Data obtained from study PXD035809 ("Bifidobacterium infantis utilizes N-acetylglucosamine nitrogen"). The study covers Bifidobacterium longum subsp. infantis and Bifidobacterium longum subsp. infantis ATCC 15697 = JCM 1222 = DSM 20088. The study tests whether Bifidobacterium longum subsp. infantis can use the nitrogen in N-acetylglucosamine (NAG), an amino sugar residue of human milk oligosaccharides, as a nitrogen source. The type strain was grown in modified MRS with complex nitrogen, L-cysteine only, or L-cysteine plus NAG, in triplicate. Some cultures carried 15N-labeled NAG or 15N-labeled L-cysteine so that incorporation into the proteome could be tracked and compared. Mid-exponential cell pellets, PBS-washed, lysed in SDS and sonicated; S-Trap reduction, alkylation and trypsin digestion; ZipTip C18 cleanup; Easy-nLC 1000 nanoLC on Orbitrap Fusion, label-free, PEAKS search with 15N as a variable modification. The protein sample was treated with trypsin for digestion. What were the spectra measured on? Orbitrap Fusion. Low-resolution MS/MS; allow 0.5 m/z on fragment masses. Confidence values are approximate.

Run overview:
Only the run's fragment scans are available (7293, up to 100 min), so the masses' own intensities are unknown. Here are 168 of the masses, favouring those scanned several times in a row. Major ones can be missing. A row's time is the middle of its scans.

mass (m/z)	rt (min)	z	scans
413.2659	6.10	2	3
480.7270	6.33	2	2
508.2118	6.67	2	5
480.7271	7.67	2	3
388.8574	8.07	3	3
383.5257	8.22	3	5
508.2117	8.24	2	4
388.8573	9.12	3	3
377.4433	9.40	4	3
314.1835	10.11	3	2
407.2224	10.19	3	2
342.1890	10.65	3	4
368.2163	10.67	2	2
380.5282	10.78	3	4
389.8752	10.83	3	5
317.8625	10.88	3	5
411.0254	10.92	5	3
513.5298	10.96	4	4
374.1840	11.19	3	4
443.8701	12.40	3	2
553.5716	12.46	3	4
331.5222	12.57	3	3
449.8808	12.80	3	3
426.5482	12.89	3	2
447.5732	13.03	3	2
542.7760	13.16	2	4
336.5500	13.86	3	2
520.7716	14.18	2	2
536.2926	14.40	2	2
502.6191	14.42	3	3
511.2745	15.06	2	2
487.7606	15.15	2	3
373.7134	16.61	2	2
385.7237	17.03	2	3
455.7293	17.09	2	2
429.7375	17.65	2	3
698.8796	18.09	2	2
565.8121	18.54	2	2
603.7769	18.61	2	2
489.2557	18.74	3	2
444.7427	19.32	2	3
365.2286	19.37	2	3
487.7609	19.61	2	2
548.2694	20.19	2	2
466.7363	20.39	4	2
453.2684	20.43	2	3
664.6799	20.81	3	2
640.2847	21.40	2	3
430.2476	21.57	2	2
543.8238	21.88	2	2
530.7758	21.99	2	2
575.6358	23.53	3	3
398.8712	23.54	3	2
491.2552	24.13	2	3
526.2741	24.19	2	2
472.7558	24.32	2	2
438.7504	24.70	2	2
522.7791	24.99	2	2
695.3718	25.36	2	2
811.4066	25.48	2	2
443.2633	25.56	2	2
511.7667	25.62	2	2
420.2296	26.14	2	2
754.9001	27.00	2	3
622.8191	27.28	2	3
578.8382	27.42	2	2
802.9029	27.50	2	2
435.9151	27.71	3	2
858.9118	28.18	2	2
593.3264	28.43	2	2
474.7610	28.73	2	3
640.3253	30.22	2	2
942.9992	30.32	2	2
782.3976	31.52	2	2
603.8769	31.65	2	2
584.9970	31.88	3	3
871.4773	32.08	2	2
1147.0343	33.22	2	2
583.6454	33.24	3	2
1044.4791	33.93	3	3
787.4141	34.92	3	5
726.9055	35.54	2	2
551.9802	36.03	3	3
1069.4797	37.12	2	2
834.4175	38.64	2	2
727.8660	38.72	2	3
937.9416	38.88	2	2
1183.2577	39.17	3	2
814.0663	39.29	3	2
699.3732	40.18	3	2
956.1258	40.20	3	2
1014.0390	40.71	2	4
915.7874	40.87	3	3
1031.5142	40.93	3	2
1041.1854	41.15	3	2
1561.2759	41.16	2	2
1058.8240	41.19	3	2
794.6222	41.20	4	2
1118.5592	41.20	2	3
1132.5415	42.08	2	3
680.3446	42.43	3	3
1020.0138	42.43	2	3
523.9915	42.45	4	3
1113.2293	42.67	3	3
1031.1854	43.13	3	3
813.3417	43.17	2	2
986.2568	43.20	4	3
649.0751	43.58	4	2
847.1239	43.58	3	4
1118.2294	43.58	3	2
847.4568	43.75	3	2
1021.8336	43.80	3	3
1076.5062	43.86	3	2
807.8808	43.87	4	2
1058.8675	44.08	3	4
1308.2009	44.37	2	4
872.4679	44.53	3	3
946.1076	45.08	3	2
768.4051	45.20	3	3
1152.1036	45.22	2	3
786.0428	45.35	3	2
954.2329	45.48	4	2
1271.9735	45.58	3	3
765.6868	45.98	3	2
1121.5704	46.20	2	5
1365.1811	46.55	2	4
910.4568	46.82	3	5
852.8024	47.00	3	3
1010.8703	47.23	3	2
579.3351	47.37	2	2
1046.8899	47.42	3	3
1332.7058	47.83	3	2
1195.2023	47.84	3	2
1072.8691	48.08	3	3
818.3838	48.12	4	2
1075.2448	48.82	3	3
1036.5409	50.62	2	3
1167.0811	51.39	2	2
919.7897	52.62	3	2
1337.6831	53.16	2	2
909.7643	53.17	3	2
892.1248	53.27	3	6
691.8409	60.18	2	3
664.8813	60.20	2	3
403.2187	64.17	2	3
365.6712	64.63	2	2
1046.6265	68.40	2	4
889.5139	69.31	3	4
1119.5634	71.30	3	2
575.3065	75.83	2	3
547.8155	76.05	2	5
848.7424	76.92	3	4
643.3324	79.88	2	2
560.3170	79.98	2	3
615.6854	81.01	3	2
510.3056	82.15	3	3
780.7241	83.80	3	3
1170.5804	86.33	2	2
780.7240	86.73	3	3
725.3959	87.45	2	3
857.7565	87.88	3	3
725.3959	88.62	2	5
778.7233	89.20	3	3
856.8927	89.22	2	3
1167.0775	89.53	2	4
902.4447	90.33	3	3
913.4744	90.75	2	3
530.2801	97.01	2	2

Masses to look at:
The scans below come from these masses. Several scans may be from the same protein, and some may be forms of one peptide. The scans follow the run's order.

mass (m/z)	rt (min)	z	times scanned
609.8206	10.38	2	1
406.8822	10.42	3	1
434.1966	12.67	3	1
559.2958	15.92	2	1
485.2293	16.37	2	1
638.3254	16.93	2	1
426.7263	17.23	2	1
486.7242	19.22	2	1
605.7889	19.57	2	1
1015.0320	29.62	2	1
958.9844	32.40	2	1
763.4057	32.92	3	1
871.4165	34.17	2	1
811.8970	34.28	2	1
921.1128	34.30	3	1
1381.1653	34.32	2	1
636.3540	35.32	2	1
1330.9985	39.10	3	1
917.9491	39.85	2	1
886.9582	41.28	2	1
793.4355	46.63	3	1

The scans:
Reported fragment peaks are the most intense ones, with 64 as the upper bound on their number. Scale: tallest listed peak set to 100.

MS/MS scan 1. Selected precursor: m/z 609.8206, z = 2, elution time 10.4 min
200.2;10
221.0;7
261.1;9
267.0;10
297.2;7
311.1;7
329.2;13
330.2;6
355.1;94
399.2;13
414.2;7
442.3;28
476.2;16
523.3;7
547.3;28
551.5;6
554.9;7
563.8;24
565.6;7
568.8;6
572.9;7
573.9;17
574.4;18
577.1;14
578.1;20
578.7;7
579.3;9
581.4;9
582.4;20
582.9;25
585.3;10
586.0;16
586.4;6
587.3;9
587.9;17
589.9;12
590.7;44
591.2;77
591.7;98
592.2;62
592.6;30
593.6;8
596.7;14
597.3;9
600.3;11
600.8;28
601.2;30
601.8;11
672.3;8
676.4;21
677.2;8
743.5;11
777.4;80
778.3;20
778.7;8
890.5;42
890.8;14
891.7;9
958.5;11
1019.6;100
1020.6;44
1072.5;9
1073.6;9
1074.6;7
Assignment: AKEITEASQNK [0.99]
From: Cell wall synthesis protein Wag31 (Blon_0803, B7GQ26)
Fragment ions: 1019.6: y9 | 777.4: y7 | 1020.6: y9 13C | 890.5: y8 | 601.2: prec-H2O++ | 547.3: y5 | 442.3: b4 | 676.4: y6 | 778.3: y7 13C | 574.4: y10++ | 476.2: y4 | 329.2: b3 | 743.5: b7 | 958.5: b9 | 200.2: b2 | 1072.5: b10 | 261.1: y2 | 672.3: b6 | 677.2: y6 13C | 311.1: b3-H2O | 414.2: a4

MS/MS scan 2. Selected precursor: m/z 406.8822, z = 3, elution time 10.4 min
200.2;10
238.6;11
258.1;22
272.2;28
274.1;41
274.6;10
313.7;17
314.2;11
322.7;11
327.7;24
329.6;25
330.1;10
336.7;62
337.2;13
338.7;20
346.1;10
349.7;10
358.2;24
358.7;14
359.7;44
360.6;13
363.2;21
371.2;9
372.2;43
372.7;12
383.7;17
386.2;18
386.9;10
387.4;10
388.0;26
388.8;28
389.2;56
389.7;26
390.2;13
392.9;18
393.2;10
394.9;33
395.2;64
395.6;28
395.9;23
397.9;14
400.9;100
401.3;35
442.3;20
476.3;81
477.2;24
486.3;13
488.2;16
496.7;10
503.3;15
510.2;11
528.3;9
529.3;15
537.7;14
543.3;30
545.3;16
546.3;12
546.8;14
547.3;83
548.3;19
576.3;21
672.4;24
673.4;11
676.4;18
The same neutral mass as scan 1, in a different charge state and at about the same time. Recurring here: scan 1's b2, b4, b6, y4, y5 and y6.
Assignment: AKEITEASQNK [0.99]
From: Cell wall synthesis protein Wag31 (Blon_0803, B7GQ26)
Fragment ions: 400.9: prec-H2O+++ | 547.3: y5 | 476.3: y4 | 336.7: b6++ | 389.2: y3 | 372.2: b7++ | 274.1: y5++ | 543.3: b5 | 272.2: b5++ | 477.2: y4 13C | 672.4: b6 | 338.7: y6++ | 442.3: b4 | 548.3: y5 13C | 676.4: y6 | 510.2: y9++ | 673.4: b6 13C | 200.2: b2

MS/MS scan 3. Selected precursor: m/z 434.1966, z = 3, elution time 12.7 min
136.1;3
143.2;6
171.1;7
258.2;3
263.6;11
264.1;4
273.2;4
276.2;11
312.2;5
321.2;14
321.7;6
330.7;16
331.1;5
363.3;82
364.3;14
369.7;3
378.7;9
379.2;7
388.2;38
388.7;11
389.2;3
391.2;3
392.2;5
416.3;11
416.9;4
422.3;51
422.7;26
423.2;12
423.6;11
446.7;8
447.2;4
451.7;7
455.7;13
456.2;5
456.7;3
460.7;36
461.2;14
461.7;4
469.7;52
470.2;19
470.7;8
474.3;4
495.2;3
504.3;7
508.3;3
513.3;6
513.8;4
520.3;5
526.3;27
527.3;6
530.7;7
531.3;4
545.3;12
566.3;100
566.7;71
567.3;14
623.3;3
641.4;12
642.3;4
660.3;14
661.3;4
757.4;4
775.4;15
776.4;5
Assignment: TRSEADDYSTR [0.99]
From: Cell wall synthesis protein Wag31 (Blon_0803, B7GQ26)
Fragment ions: 363.3: y3 | 469.7: b8++ | 388.2: b7++ | 460.7: b8-H2O++ | 526.3: y4 | 330.7: b6++ | 775.4: b7 | 321.2: y5++ | 364.3: y3 13C | 660.3: b6 | 545.3: b5 | 641.4: y5 | 276.2: y2 | 378.7: y6++ | 776.4: b7 13C | 456.2: b4-H2O | 474.3: b4 | 273.2: b5++ | 661.3: b6 13C | 757.4: b7-H2O | 136.1: imm. Y | 508.3: y4-H2O | 623.3: y5-H2O

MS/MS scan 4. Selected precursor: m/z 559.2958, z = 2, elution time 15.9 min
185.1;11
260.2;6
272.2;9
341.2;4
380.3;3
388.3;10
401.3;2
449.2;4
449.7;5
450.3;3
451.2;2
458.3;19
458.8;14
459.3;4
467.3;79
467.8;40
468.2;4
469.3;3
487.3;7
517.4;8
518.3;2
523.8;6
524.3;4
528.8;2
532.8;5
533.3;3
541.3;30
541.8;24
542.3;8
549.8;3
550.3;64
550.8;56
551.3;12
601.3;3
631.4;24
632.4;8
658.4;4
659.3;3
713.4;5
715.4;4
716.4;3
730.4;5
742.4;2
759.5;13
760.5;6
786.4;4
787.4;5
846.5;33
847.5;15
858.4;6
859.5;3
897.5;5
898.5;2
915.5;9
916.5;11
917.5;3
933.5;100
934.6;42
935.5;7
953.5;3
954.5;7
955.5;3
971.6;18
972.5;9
Assignment: ALSSQNEQLK [0.99]
From: Cell wall synthesis protein Wag31 (Blon_0803, B7GQ26)
Fragment ions: 933.5: y8 | 467.3: y8++ | 550.3: prec-H2O++ | 934.6: y8 13C | 846.5: y7 | 631.4: y5 | 458.3: y8-H2O++ | 971.6: b9 | 847.5: y7 13C | 759.5: y6 | 185.1: b2 | 916.5: y8-NH3 | 388.3: y3 | 272.2: b3 | 915.5: y8-H2O | 972.5: b9 13C | 517.4: y4 | 632.4: y5 13C | 487.3: b5 | 954.5: b9-NH3 | 523.8: y9++ | 858.4: b8 | 260.2: y2 | 760.5: y6 13C | 730.4: b7 | 713.4: b7-NH3 | 341.2: b4-H2O | 601.3: b6 | 917.5: y8-NH3 13C | 953.5: b9-H2O | 859.5: b8 13C | 955.5: b9-NH3 13C | 380.3: y6++ | 742.4: y6-NH3 | 518.3: y4 13C

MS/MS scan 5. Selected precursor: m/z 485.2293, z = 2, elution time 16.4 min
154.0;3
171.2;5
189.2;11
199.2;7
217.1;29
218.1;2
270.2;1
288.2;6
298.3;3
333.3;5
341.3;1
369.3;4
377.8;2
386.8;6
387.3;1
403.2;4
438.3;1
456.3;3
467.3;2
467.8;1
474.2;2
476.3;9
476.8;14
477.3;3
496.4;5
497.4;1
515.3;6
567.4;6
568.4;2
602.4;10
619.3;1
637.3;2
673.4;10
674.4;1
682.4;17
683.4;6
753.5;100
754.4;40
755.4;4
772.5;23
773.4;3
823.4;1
Assignment: SEADAYSVK [0.99]
From: Cell wall synthesis protein Wag31 (Blon_0803, B7GQ26)
Fragment ions: 753.5: y7 | 754.4: y7 13C | 217.1: b2 | 682.4: y6 | 189.2: a2 | 476.3: prec-H2O++ | 199.2: b2-H2O | 567.4: y5 | 683.4: y6 13C | 288.2: b3 | 496.4: y4 | 333.3: y3 | 403.2: b4 | 456.3: b5-H2O | 474.2: b5 | 637.3: b6 | 568.4: y5 13C | 497.4: y4 13C | 270.2: b3-H2O | 619.3: b6-H2O | 823.4: b8

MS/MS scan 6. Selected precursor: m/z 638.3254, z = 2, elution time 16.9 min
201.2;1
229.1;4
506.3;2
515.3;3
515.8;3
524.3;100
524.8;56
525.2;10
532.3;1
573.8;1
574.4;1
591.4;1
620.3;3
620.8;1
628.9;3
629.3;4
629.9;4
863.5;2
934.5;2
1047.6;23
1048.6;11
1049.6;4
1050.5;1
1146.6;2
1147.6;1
Assignment: VEPSTETGSLQK [0.90]
From: Cell wall synthesis protein Wag31 (Blon_0803, B7GQ26)
Fragment ions: 524.3: y10++ | 1047.6: y10 | 1048.6: y10 13C | 629.3: prec-H2O++ | 229.1: b2 | 201.2: a2 | 532.3: y5

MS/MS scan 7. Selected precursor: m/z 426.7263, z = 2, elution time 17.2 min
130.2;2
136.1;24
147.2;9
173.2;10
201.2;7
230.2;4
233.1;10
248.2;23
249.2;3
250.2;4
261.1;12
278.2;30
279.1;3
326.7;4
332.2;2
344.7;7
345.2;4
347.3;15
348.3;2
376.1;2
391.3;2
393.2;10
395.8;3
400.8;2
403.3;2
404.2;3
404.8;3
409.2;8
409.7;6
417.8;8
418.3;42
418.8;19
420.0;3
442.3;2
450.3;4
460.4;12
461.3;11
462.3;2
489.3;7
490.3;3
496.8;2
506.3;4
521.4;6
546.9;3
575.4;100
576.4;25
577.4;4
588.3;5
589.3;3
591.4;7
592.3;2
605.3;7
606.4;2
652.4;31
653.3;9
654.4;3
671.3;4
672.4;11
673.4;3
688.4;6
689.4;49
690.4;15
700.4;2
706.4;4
Assignment: YNDLVTK [0.99]
From: Cell wall synthesis protein Wag31 (Blon_0803, B7GQ26)
Fragment ions: 575.4: y5 | 689.4: y6 | 278.2: b2 | 576.4: y5 13C | 248.2: y2 | 347.3: y3 | 690.4: y6 13C | 261.1: b2-NH3 | 460.4: y4 | 672.4: y6-NH3 | 393.2: b3 | 147.2: y1 | 417.8: prec-H2O++ | 605.3: b5 | 489.3: b4-NH3 | 688.4: b6-H2O | 588.3: b5-NH3 | 706.4: b6 | 506.3: b4 | 250.2: a2 | 230.2: y2-H2O | 673.4: y6-NH3 13C | 606.4: b5 13C | 376.1: b3-NH3 | 130.2: y1-NH3

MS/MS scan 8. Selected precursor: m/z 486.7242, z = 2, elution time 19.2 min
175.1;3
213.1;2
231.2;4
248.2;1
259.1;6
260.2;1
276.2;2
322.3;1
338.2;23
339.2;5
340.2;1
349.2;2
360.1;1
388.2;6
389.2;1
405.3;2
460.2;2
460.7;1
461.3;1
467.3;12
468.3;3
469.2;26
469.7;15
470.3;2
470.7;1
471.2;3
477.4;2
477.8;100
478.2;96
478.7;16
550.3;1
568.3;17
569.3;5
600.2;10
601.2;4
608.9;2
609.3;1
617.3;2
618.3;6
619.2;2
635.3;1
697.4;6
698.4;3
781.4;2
Assignment: QFETEYR [0.99]
From: Cell wall synthesis protein Wag31 (Blon_0803, B7GQ26)
Fragment ions: 477.8: prec-H2O++ | 338.2: y2 | 568.3: y4 | 467.3: y3 | 388.2: b3-NH3 | 697.4: y5 | 618.3: b5-NH3 | 259.1: b2-NH3 | 569.3: y4 13C | 468.3: y3 13C | 175.1: y1 | 698.4: y5 13C | 276.2: b2 | 619.2: b5-NH3 13C | 389.2: b3-NH3 13C

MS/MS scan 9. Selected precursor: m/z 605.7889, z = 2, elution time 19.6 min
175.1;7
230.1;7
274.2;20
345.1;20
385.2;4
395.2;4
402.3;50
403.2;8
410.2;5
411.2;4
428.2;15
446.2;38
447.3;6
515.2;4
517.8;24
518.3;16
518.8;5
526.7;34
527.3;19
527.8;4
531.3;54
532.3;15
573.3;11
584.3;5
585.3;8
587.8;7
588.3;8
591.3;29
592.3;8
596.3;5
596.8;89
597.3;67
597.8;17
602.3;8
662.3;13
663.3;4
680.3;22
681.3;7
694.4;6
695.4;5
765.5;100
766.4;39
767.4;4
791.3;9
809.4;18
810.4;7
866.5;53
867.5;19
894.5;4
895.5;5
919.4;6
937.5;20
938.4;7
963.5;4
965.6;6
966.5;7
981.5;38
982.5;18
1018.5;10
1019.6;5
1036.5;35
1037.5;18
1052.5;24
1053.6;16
Assignment: SAADTYAEQVR [0.99]
From: Cell wall synthesis protein Wag31 (Blon_0803, B7GQ26)
Fragment ions: 765.5: y6 | 596.8: prec-H2O++ | 531.3: y4 | 866.5: y7 | 402.3: y3 | 766.4: y6 13C | 981.5: y8 | 446.2: b5 | 1036.5: b10 | 526.7: y9++ | 591.3: b6-H2O | 517.8: y9-H2O++ | 1052.5: y9 | 680.3: b7 | 345.1: b4 | 274.2: y2 | 937.5: b9 | 867.5: y7 13C | 1037.5: b10 13C | 982.5: y8 13C | 809.4: b8 | 1053.6: y9 13C | 428.2: b5-H2O | 532.3: y4 13C | 662.3: b7-H2O | 1018.5: b10-H2O | 791.3: b8-H2O | 592.3: b6-H2O 13C | 602.3: y5 | 585.3: y5-NH3 | 403.2: y3 13C | 230.1: b3 | 810.4: b8 13C | 175.1: y1 | 938.4: b9 13C | 681.3: b7 13C | 447.3: b5 13C | 919.4: b9-H2O | 584.3: y5-H2O | 663.3: b7-H2O 13C | 385.2: y3-NH3 | 963.5: y8-H2O

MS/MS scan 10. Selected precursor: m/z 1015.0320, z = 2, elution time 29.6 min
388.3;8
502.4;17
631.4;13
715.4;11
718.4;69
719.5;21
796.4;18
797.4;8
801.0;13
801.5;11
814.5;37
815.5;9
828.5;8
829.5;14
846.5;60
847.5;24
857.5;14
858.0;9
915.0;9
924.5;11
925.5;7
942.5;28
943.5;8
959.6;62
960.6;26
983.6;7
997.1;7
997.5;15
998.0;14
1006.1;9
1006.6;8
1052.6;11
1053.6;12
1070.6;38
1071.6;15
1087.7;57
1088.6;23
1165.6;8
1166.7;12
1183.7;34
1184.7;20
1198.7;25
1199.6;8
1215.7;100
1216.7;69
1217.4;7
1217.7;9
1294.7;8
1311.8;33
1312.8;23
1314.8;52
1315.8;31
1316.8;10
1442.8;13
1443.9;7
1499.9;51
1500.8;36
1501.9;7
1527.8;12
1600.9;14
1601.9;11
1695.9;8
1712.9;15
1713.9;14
Assignment: ISDLTGQVQQLQSENAGLK [0.99]
From: Cell wall synthesis protein Wag31 (Blon_0803, B7GQ26)
Fragment ions: 1215.7: y11 | 1216.7: y11 13C | 718.4: y7 | 959.6: y9 | 846.5: y8 | 1087.7: y10 | 1314.8: y12 | 1499.9: y14 | 1070.6: b10 | 814.5: b8 | 1500.8: y14 13C | 1183.7: b11 | 1311.8: b12 | 1315.8: y12 13C | 942.5: b9 | 960.6: y9 13C | 1198.7: y11-NH3 | 847.5: y8 13C | 1088.6: y10 13C | 1312.8: b12 13C | 719.5: y7 13C | 1184.7: b11 13C | 796.4: b8-H2O | 502.4: y5 | 1712.9: b16 | 1071.6: b10 13C | 829.5: y8-NH3 | 857.5: y16++ | 1600.9: y15 | 1713.9: b16 13C | 631.4: y6 | 1442.8: y13 | 801.0: y15++ | 1053.6: b10-NH3 | 1527.8: b14 | 1166.7: b11-NH3 | 715.4: b7 | 1601.9: y15 13C | 924.5: b9-H2O | 1052.6: b10-H2O | 1006.1: prec-H2O++ | 915.0: y17++ | 815.5: b8 13C | 1294.7: b12-NH3 | 388.3: y4 | 1199.6: y11-NH3 13C | 828.5: y8-H2O | 1165.6: b11-H2O | 943.5: b9 13C | 1443.9: y13 13C

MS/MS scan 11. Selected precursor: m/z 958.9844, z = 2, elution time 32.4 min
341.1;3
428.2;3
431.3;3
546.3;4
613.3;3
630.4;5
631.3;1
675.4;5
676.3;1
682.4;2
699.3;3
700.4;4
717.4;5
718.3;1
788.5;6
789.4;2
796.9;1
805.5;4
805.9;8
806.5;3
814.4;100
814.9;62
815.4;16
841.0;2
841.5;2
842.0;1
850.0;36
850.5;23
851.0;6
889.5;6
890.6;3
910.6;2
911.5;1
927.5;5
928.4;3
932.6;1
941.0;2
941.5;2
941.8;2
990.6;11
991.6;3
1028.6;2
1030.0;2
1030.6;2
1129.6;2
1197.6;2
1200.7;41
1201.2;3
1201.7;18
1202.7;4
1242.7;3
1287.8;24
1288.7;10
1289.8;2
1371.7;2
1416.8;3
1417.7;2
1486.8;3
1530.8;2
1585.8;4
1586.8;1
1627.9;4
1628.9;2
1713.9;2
Assignment: FAAPNESPITTLEDVQGK [0.99]
From: ATP phosphoribosyltransferase (hisG, B7GRM4)
Fragment ions: 814.4: b8 | 1200.7: y11 | 850.0: y16++ | 1287.8: y12 | 990.6: y9 | 1288.7: y12 13C | 889.5: y8 | 788.5: y7 | 630.4: b6 | 675.4: y6 | 927.5: b9 | 717.4: b7 | 1585.8: b15 | 805.5: y15-H2O++ | 1627.9: y15 | 700.4: b7-NH3 | 546.3: y5 | 1416.8: y13 | 699.3: b7-H2O | 431.3: y4 | 991.6: y9 13C | 1486.8: b14 | 890.6: y8 13C | 613.3: b6-NH3 | 928.4: b9 13C | 1242.7: b12 | 1028.6: b10 | 1371.7: b13 | 1530.8: y14 | 1628.9: y15 13C | 910.6: b9-NH3 | 1417.7: y13 13C | 789.4: y7 13C | 1713.9: b16 | 718.3: b7 13C | 1586.8: b15 13C | 676.3: y6 13C | 631.3: b6 13C | 911.5: b9-NH3 13C

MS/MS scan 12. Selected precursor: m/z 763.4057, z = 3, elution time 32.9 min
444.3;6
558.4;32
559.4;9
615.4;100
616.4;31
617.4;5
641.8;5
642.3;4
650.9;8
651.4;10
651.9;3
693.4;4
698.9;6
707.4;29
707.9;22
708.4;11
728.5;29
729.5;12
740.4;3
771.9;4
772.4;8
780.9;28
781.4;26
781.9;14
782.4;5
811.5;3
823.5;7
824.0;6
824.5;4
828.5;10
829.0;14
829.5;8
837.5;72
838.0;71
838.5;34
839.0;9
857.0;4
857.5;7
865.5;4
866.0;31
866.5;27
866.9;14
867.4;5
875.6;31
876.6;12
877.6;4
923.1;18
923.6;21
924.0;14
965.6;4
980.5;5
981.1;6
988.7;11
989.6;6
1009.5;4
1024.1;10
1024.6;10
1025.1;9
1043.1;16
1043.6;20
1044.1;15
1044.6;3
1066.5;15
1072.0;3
Assignment: AGISDPNRPTGSFLFLGPTGVGK [0.99]
From: Chaperone protein ClpB (clpB, Q8G4X4)
Fragment ions: 615.4: y7 | 837.5: b16++ | 558.4: y6 | 616.4: y7 13C | 866.0: b17++ | 875.6: y9 | 707.4: b14++ | 728.5: y8 | 780.9: b15++ | 923.1: y18++ | 1043.1: b21++ | 1066.5: b11 | 876.6: y9 13C | 729.5: y8 13C | 988.7: y10 | 828.5: b16-H2O++ | 1024.1: y20++ | 559.4: y6 13C | 650.9: b13++ | 989.6: y10 13C | 980.5: y19++ | 1009.5: b10 | 811.5: b8

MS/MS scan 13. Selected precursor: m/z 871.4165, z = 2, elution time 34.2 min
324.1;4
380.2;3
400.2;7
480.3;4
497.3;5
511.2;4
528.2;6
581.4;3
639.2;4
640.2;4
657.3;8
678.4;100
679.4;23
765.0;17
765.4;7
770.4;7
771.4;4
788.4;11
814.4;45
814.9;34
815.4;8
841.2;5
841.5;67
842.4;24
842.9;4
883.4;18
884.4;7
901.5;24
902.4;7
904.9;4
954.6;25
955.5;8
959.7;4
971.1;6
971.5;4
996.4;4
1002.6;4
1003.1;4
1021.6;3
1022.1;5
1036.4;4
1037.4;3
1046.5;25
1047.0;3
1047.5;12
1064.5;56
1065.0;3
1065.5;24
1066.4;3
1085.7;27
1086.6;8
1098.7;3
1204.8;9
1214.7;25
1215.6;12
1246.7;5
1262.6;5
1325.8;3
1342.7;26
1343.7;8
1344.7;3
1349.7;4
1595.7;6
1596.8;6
Assignment: GGPGMQEMLYPTSFVK [0.99]
From: Dihydroxy-acid dehydratase (ilvD, B7GUP9)
Fragment ions: 678.4: y6 | 841.5: y7 | 1064.5: b10 | 814.4: y14++ | 1085.7: y9 | 1342.7: y11 | 1046.5: b10-H2O | 954.6: y8 | 1214.7: y10 | 842.4: y7 13C | 901.5: b9 | 679.4: y6 13C | 883.4: b9-H2O | 1215.6: y10 13C | 788.4: b8 | 1086.6: y9 13C | 955.5: y8 13C | 657.3: b7 | 1343.7: y11 13C | 770.4: b8-H2O | 902.4: b9 13C | 400.2: b5 | 1595.7: b15 | 528.2: b6 | 1596.8: b15 13C | 1262.6: b12 | 511.2: b6-NH3 | 1036.4: a10 | 639.2: b7-H2O | 480.3: y4 | 1349.7: b13 | 842.9: y15++ | 1325.8: y11-NH3 | 581.4: y5

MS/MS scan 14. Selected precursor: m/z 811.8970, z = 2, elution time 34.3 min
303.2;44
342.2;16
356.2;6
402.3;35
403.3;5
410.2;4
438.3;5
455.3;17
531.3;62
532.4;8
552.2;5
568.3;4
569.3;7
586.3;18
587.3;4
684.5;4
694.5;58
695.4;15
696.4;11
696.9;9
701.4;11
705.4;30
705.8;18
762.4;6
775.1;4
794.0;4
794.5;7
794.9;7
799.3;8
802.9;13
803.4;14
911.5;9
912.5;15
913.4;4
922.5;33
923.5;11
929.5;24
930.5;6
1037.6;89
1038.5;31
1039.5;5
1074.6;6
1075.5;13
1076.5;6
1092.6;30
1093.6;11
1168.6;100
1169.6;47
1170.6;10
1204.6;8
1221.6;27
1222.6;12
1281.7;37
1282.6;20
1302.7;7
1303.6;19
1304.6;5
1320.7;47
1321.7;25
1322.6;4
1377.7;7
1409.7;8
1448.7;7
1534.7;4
Assignment: VNQLMDDLYEVGAR [0.99]
From: ATP phosphoribosyltransferase (hisG, B7GRM4)
Fragment ions: 1168.6: y10 | 1037.6: y9 | 531.3: y5 | 694.5: y6 | 1320.7: b11 | 1169.6: y10 13C | 303.2: y3 | 1281.7: y11 | 402.3: y4 | 922.5: y8 | 1038.5: y9 13C | 705.4: y12++ | 1092.6: b9 | 1221.6: b10 | 1321.7: b11 13C | 929.5: b8 | 1282.6: y11 13C | 1303.6: b11-NH3 | 586.3: b5 | 455.3: b4 | 342.2: b3 | 695.4: y6 13C | 912.5: b8-NH3 | 1075.5: b9-NH3 | 802.9: prec-H2O++ | 1222.6: b10 13C | 1093.6: b9 13C | 701.4: b6 | 923.5: y8 13C | 911.5: b8-H2O | 1409.7: y12 | 1204.6: b10-NH3 | 799.3: b7-NH3 | 532.4: y5 13C | 1448.7: b13 | 1302.7: b11-H2O | 569.3: b5-NH3 | 1377.7: b12 | 762.4: y13++ | 1074.6: b9-H2O | 930.5: b8 13C | 1076.5: b9-NH3 13C | 438.3: b4-NH3 | 403.3: y4 13C | 1304.6: b11-NH3 13C | 913.4: b8-NH3 13C | 587.3: b5 13C | 684.5: b6-NH3 | 568.3: b5-H2O

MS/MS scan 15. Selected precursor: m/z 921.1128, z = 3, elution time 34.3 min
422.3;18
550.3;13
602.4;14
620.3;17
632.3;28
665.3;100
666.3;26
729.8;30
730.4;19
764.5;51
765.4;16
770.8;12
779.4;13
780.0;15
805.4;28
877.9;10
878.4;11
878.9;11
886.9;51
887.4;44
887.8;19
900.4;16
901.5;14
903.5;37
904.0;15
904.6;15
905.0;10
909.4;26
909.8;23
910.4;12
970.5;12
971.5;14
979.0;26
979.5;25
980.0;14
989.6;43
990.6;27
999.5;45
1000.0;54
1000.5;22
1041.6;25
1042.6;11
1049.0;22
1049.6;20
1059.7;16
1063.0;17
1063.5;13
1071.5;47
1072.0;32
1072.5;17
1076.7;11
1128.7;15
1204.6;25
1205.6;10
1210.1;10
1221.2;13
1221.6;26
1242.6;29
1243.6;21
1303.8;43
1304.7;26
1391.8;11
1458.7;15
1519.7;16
Assignment: LTEYLGQLASQVSESNNYVDQTSSK [0.99]
From: Cell wall synthesis protein Wag31 (Blon_0803, B7GQ26)
Fragment ions: 665.3: y6 | 764.5: y7 | 886.9: y16++ | 1071.5: y20++ | 999.5: b18++ | 989.6: b9 | 1303.8: b12 | 729.8: y13++ | 1242.6: y11 | 805.4: b7 | 990.6: b9 13C | 1304.7: b12 13C | 666.3: y6 13C | 979.0: y18++ | 1041.6: y9 | 1204.6: b11 | 1049.0: b19++ | 1243.6: y11 13C | 422.3: y4 | 620.3: b5 | 900.4: b8-H2O | 1519.7: b14 | 765.4: y7 13C | 1458.7: y13 | 971.5: b9-H2O | 602.4: b5-H2O | 550.3: y5 | 779.4: y14++ | 1221.2: b22++ | 1076.7: b10 | 1042.6: y9 13C | 1205.6: b11 13C

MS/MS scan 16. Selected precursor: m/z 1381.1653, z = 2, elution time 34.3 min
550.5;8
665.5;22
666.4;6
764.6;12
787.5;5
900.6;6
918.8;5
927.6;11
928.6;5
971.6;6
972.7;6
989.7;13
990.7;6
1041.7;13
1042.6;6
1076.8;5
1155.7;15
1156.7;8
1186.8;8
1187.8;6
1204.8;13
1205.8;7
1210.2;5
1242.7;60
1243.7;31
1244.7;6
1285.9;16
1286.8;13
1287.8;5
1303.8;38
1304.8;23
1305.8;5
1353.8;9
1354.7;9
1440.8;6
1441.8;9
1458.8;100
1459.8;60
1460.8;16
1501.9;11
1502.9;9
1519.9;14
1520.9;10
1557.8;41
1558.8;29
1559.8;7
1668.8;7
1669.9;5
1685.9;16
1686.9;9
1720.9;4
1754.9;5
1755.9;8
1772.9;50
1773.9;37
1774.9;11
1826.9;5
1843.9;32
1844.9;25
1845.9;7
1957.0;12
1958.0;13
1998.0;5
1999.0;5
The same neutral mass as scan 15, at another charge and at about the same time. The peaks in common include scan 15's b12, b14, y5, y6, y7, y9, y11 and y13.
Assignment: LTEYLGQLASQVSESNNYVDQTSSK [0.99]
From: Cell wall synthesis protein Wag31 (Blon_0803, B7GQ26)
Fragment ions: 1458.8: y13 | 1242.7: y11 | 1459.8: y13 13C | 1772.9: y16 | 1557.8: y14 | 1303.8: b12 | 1773.9: y16 13C | 1843.9: y17 | 1243.7: y11 13C | 1558.8: y14 13C | 1844.9: y17 13C | 1304.8: b12 13C | 665.5: y6 | 1285.9: b12-H2O | 1685.9: y15 | 1155.7: y10 | 1519.9: b14 | 1958.0: y18 13C | 1041.7: y9 | 989.7: b9 | 1204.8: b11 | 1957.0: y18 | 764.6: y7 | 1501.9: b14-H2O | 927.6: y8 | 1520.9: b14 13C | 1354.7: y12-NH3 | 1353.8: y12-H2O | 1686.9: y15 13C | 1441.8: y13-NH3 | 1186.8: b11-H2O | 1156.7: y10 13C | 1755.9: y16-NH3 | 550.5: y5 | 1668.8: y15-NH3 | 1205.8: b11 13C | 971.6: b9-H2O | 1440.8: y13-H2O | 990.7: b9 13C | 900.6: b8-H2O | 666.4: y6 13C | 1042.6: y9 13C | 1669.9: y15-NH3 13C | 1998.0: b18 | 1826.9: y17-NH3 | 1076.8: b10 | 1999.0: b18 13C | 787.5: b7-H2O | 928.6: y8 13C | 918.8: b8 | 1754.9: y16-H2O | 1720.9: b16

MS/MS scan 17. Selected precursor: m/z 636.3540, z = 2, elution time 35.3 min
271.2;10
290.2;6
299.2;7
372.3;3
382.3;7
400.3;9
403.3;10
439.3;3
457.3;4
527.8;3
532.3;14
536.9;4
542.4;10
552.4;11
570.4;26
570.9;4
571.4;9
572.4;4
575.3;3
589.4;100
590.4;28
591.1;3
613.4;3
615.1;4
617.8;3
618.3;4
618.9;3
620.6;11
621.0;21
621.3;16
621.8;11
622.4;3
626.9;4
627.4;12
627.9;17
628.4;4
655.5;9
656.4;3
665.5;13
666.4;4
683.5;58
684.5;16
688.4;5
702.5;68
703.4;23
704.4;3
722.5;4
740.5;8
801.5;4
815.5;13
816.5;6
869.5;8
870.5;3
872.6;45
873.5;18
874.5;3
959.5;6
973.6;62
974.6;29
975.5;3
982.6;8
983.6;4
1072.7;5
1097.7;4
Assignment: AGGITGILGELDR [0.99]
From: Dihydroxy-acid dehydratase (ilvD, B7GUP9)
Fragment ions: 589.4: y5 | 702.5: y6 | 973.6: y9 | 683.5: b8 | 872.6: y8 | 974.6: y9 13C | 590.4: y5 13C | 570.4: b7 | 703.4: y6 13C | 873.5: y8 13C | 532.3: y4 | 665.5: b8-H2O | 815.5: y7 | 627.4: prec-H2O++ | 552.4: b7-H2O | 542.4: a7 | 403.3: y3 | 271.2: a4 | 655.5: a8 | 400.3: b5 | 869.5: b10 | 982.6: b11 | 740.5: b9 | 299.2: b4 | 382.3: b5-H2O | 816.5: y7 13C | 290.2: y2 | 457.3: b6 | 666.4: b8-H2O 13C | 1097.7: b12 | 983.6: b11 13C | 722.5: b9-H2O | 439.3: b6-H2O | 372.3: a5 | 870.5: b10 13C

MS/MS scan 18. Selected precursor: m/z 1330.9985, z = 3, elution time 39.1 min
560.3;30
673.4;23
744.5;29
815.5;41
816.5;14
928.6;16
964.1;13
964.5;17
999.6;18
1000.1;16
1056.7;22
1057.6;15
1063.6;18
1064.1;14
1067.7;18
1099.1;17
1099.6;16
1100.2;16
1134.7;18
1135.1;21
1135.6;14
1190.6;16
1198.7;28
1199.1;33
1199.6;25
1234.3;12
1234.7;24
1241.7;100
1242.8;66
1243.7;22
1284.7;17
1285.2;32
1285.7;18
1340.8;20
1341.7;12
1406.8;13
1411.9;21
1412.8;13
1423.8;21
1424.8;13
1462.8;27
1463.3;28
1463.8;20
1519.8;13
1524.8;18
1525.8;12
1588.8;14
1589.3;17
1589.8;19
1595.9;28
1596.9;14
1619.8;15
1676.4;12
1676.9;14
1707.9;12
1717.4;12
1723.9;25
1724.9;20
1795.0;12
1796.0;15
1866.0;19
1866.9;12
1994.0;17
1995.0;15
Assignment: GQVDQLNAQIDQLTAQAAQASGNQEAVGQQIAAIQQER [0.99]
From: Cell wall synthesis protein Wag31 (Blon_0803, B7GQ26)
Fragment ions: 1241.7: y11 | 1242.8: y11 13C | 815.5: y7 | 560.3: y4 | 744.5: y6 | 1595.9: b15 | 1198.7: y23++ | 1462.8: y28++ | 1723.9: b16 | 673.4: y5 | 1056.7: y9 | 1411.9: y13 | 1423.8: b13 | 1724.9: b16 13C | 1340.8: y12 | 1866.0: b18 | 999.6: y19++ | 1134.7: y22++ | 1063.6: y20++ | 1067.7: b10 | 1524.8: b14 | 1284.7: y25++ | 1994.0: b19 | 1099.1: y21++ | 928.6: y8 | 1995.0: b19 13C | 1057.6: y9 13C | 816.5: y7 13C | 1588.8: b31++ | 1596.9: b15 13C | 1424.8: b13 13C | 964.1: y18++ | 1412.8: y13 13C | 1406.8: b13-NH3 | 1525.8: b14 13C | 1866.9: b18 13C | 1234.3: y24++ | 1341.7: y12 13C | 1795.0: b17

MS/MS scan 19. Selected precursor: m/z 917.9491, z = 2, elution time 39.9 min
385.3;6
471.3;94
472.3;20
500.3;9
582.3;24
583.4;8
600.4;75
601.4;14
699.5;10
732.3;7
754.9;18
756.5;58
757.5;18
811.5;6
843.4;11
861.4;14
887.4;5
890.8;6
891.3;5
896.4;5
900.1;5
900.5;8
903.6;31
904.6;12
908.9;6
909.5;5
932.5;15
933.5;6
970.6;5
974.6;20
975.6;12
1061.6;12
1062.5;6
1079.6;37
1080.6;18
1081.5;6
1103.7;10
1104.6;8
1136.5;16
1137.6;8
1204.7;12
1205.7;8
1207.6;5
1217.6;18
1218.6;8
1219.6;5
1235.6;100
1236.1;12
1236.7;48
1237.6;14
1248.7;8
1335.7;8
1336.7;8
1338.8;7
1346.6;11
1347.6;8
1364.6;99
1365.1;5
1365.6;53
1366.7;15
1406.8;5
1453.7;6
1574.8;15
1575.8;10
Assignment: DALEAMTEAFGVEPINK [0.99]
From: Peptidase M20 (Blon_1889, B7GTQ4)
Fragment ions: 1235.6: b12 | 1364.6: b13 | 471.3: y4 | 600.4: y5 | 756.5: y7 | 1079.6: b10 | 903.6: y8 | 582.3: y5-H2O | 974.6: y9 | 472.3: y4 13C | 757.5: y7 13C | 1080.6: b10 13C | 1217.6: b12-H2O | 1136.5: b11 | 1574.8: b15 | 932.5: b9 | 601.4: y5 13C | 861.4: b8 | 1061.6: b10-H2O | 904.6: y8 13C | 1204.7: y11 | 975.6: y9 13C | 843.4: b8-H2O | 1346.6: b13-H2O | 1103.7: y10 | 699.5: y6 | 1575.8: b15 13C | 500.3: b5 | 1205.7: y11 13C | 1104.6: y10 13C | 1218.6: b12-H2O 13C | 1336.7: a13 | 1335.7: y12 | 1137.6: b11 13C | 732.3: b7 | 933.5: b9 13C | 908.9: prec-H2O++ | 1406.8: y13 | 1207.6: a12

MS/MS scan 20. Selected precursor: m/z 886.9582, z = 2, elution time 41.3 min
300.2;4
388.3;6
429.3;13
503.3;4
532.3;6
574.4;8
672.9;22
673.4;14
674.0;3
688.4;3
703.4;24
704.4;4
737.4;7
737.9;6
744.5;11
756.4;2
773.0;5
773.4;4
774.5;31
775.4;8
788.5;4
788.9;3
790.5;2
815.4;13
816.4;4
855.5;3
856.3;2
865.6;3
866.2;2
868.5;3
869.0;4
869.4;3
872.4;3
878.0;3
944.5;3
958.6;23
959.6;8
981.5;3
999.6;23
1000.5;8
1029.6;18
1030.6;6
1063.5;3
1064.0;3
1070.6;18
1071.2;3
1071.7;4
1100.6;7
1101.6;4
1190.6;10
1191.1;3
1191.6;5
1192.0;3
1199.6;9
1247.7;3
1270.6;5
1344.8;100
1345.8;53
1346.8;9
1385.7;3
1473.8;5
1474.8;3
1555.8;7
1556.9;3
Assignment: DLAEPFAAALAEADGIAK [0.99]
From: Arginine--tRNA ligase (argS, B7GNM0)
Fragment ions: 1344.8: y14 | 1345.8: y14 13C | 774.5: y8 | 703.4: y7 | 999.6: b10 | 958.6: y10 | 672.9: y14++ | 1029.6: y11 | 1070.6: b11 | 673.4: b6 | 815.4: b8 | 429.3: b4 | 744.5: b7 | 1199.6: b12 | 959.6: y10 13C | 1000.5: b10 13C | 574.4: y6 | 775.4: y8 13C | 737.4: y15++ | 1555.8: b16 | 1100.6: y12 | 1030.6: y11 13C | 388.3: y4 | 1473.8: y15 | 1270.6: b13 | 773.0: y16++ | 503.3: y5 | 816.4: b8 13C | 704.4: y7 13C | 1101.6: y12 13C | 300.2: b3 | 868.5: b9-H2O | 1556.9: b16 13C | 1385.7: b14 | 1474.8: y15 13C | 1247.7: y13 | 981.5: b10-H2O | 756.4: y8-H2O

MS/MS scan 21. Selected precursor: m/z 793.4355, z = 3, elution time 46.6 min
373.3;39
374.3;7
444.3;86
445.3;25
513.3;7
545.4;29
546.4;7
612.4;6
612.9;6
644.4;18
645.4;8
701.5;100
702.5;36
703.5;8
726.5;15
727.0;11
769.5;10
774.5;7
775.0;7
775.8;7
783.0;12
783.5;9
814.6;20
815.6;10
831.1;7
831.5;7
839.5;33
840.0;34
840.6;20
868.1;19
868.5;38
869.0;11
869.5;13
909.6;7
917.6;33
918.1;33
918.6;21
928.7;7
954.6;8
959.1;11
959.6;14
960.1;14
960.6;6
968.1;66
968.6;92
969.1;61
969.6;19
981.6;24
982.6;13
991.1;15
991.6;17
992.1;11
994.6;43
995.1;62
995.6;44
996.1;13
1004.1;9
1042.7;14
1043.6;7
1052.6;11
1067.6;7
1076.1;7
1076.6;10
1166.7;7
Assignment: LNDAVQQVIANGLDLLGVTAPEK [0.99]
From: Arginine--tRNA ligase (argS, B7GNM0)
Fragment ions: 701.5: y7 | 444.3: y4 | 968.1: b19++ | 994.6: b20-H2O++ | 373.3: y3 | 868.5: b8 | 702.5: y7 13C | 917.6: b18++ | 839.5: b16++ | 545.4: y5 | 445.3: y4 13C | 981.6: b9 | 814.6: y8 | 868.1: b17++ | 644.4: y6 | 726.5: b14++ | 1042.7: y10 | 982.6: b9 13C | 783.0: b15++ | 1052.6: b10 | 959.1: b19-H2O++ | 815.6: y8 13C | 769.5: b7 | 645.4: y6 13C | 546.4: y5 13C | 1166.7: b11 | 374.3: y3 13C | 513.3: b5 | 1043.6: y10 13C | 1076.1: y21++ | 612.4: b12++

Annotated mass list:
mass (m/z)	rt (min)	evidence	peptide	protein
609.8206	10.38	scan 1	AKEITEASQNK	Cell wall synthesis protein Wag31 (B7GQ26)
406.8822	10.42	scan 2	AKEITEASQNK	Cell wall synthesis protein Wag31 (B7GQ26)
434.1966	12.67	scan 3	TRSEADDYSTR	Cell wall synthesis protein Wag31 (B7GQ26)
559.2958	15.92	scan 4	ALSSQNEQLK	Cell wall synthesis protein Wag31 (B7GQ26)
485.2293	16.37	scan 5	SEADAYSVK	Cell wall synthesis protein Wag31 (B7GQ26)
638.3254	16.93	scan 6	VEPSTETGSLQK	Cell wall synthesis protein Wag31 (B7GQ26)
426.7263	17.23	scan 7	YNDLVTK	Cell wall synthesis protein Wag31 (B7GQ26)
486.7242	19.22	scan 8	QFETEYR	Cell wall synthesis protein Wag31 (B7GQ26)
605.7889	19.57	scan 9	SAADTYAEQVR	Cell wall synthesis protein Wag31 (B7GQ26)
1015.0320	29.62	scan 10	ISDLTGQVQQLQSENAGLK	Cell wall synthesis protein Wag31 (B7GQ26)
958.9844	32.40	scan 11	FAAPNESPITTLEDVQGK	hisG
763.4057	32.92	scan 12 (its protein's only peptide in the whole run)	AGISDPNRPTGSFLFLGPTGVGK	clpB (rests on one peptide)
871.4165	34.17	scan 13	GGPGMQEMLYPTSFVK	ilvD
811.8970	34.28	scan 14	VNQLMDDLYEVGAR	hisG
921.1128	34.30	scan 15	LTEYLGQLASQVSESNNYVDQTSSK	Cell wall synthesis protein Wag31 (B7GQ26)
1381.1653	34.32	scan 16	LTEYLGQLASQVSESNNYVDQTSSK	Cell wall synthesis protein Wag31 (B7GQ26)
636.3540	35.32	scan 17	AGGITGILGELDR	ilvD
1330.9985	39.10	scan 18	GQVDQLNAQIDQLTAQAAQASGNQEAVGQQIAAIQQER	Cell wall synthesis protein Wag31 (B7GQ26)
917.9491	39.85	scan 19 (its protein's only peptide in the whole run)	DALEAMTEAFGVEPINK	Peptidase M20 (B7GTQ4) (rests on one peptide)
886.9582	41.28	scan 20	DLAEPFAAALAEADGIAK	argS
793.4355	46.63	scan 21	LNDAVQQVIANGLDLLGVTAPEK	argS

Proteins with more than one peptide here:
- Scans 1, 2, 3, 4, 5, 6, 7, 8, 9, 10, 15, 16 and 18: 11 peptides of Cell wall synthesis protein Wag31 (Blon_0803, B7GQ26). These scans cover residues 67-85, 119-166, 221-232, 269-286, 294-304, 340-348, 395-405, 424-430 and 433-457 of its 459 residues.
- Scans 11 and 14: 2 peptides of ATP phosphoribosyltransferase (hisG, B7GRM4). These scans cover residues 94-111 and 258-271 of its 283 residues.
- Scans 13 and 17: 2 peptides of Dihydroxy-acid dehydratase (ilvD, B7GUP9). These scans cover residues 330-342 and 487-502 of its 620 residues.
- Scans 20 and 21: 2 peptides of Arginine--tRNA ligase (argS, B7GNM0). These scans cover residues 68-85 and 597-619 of its 620 residues.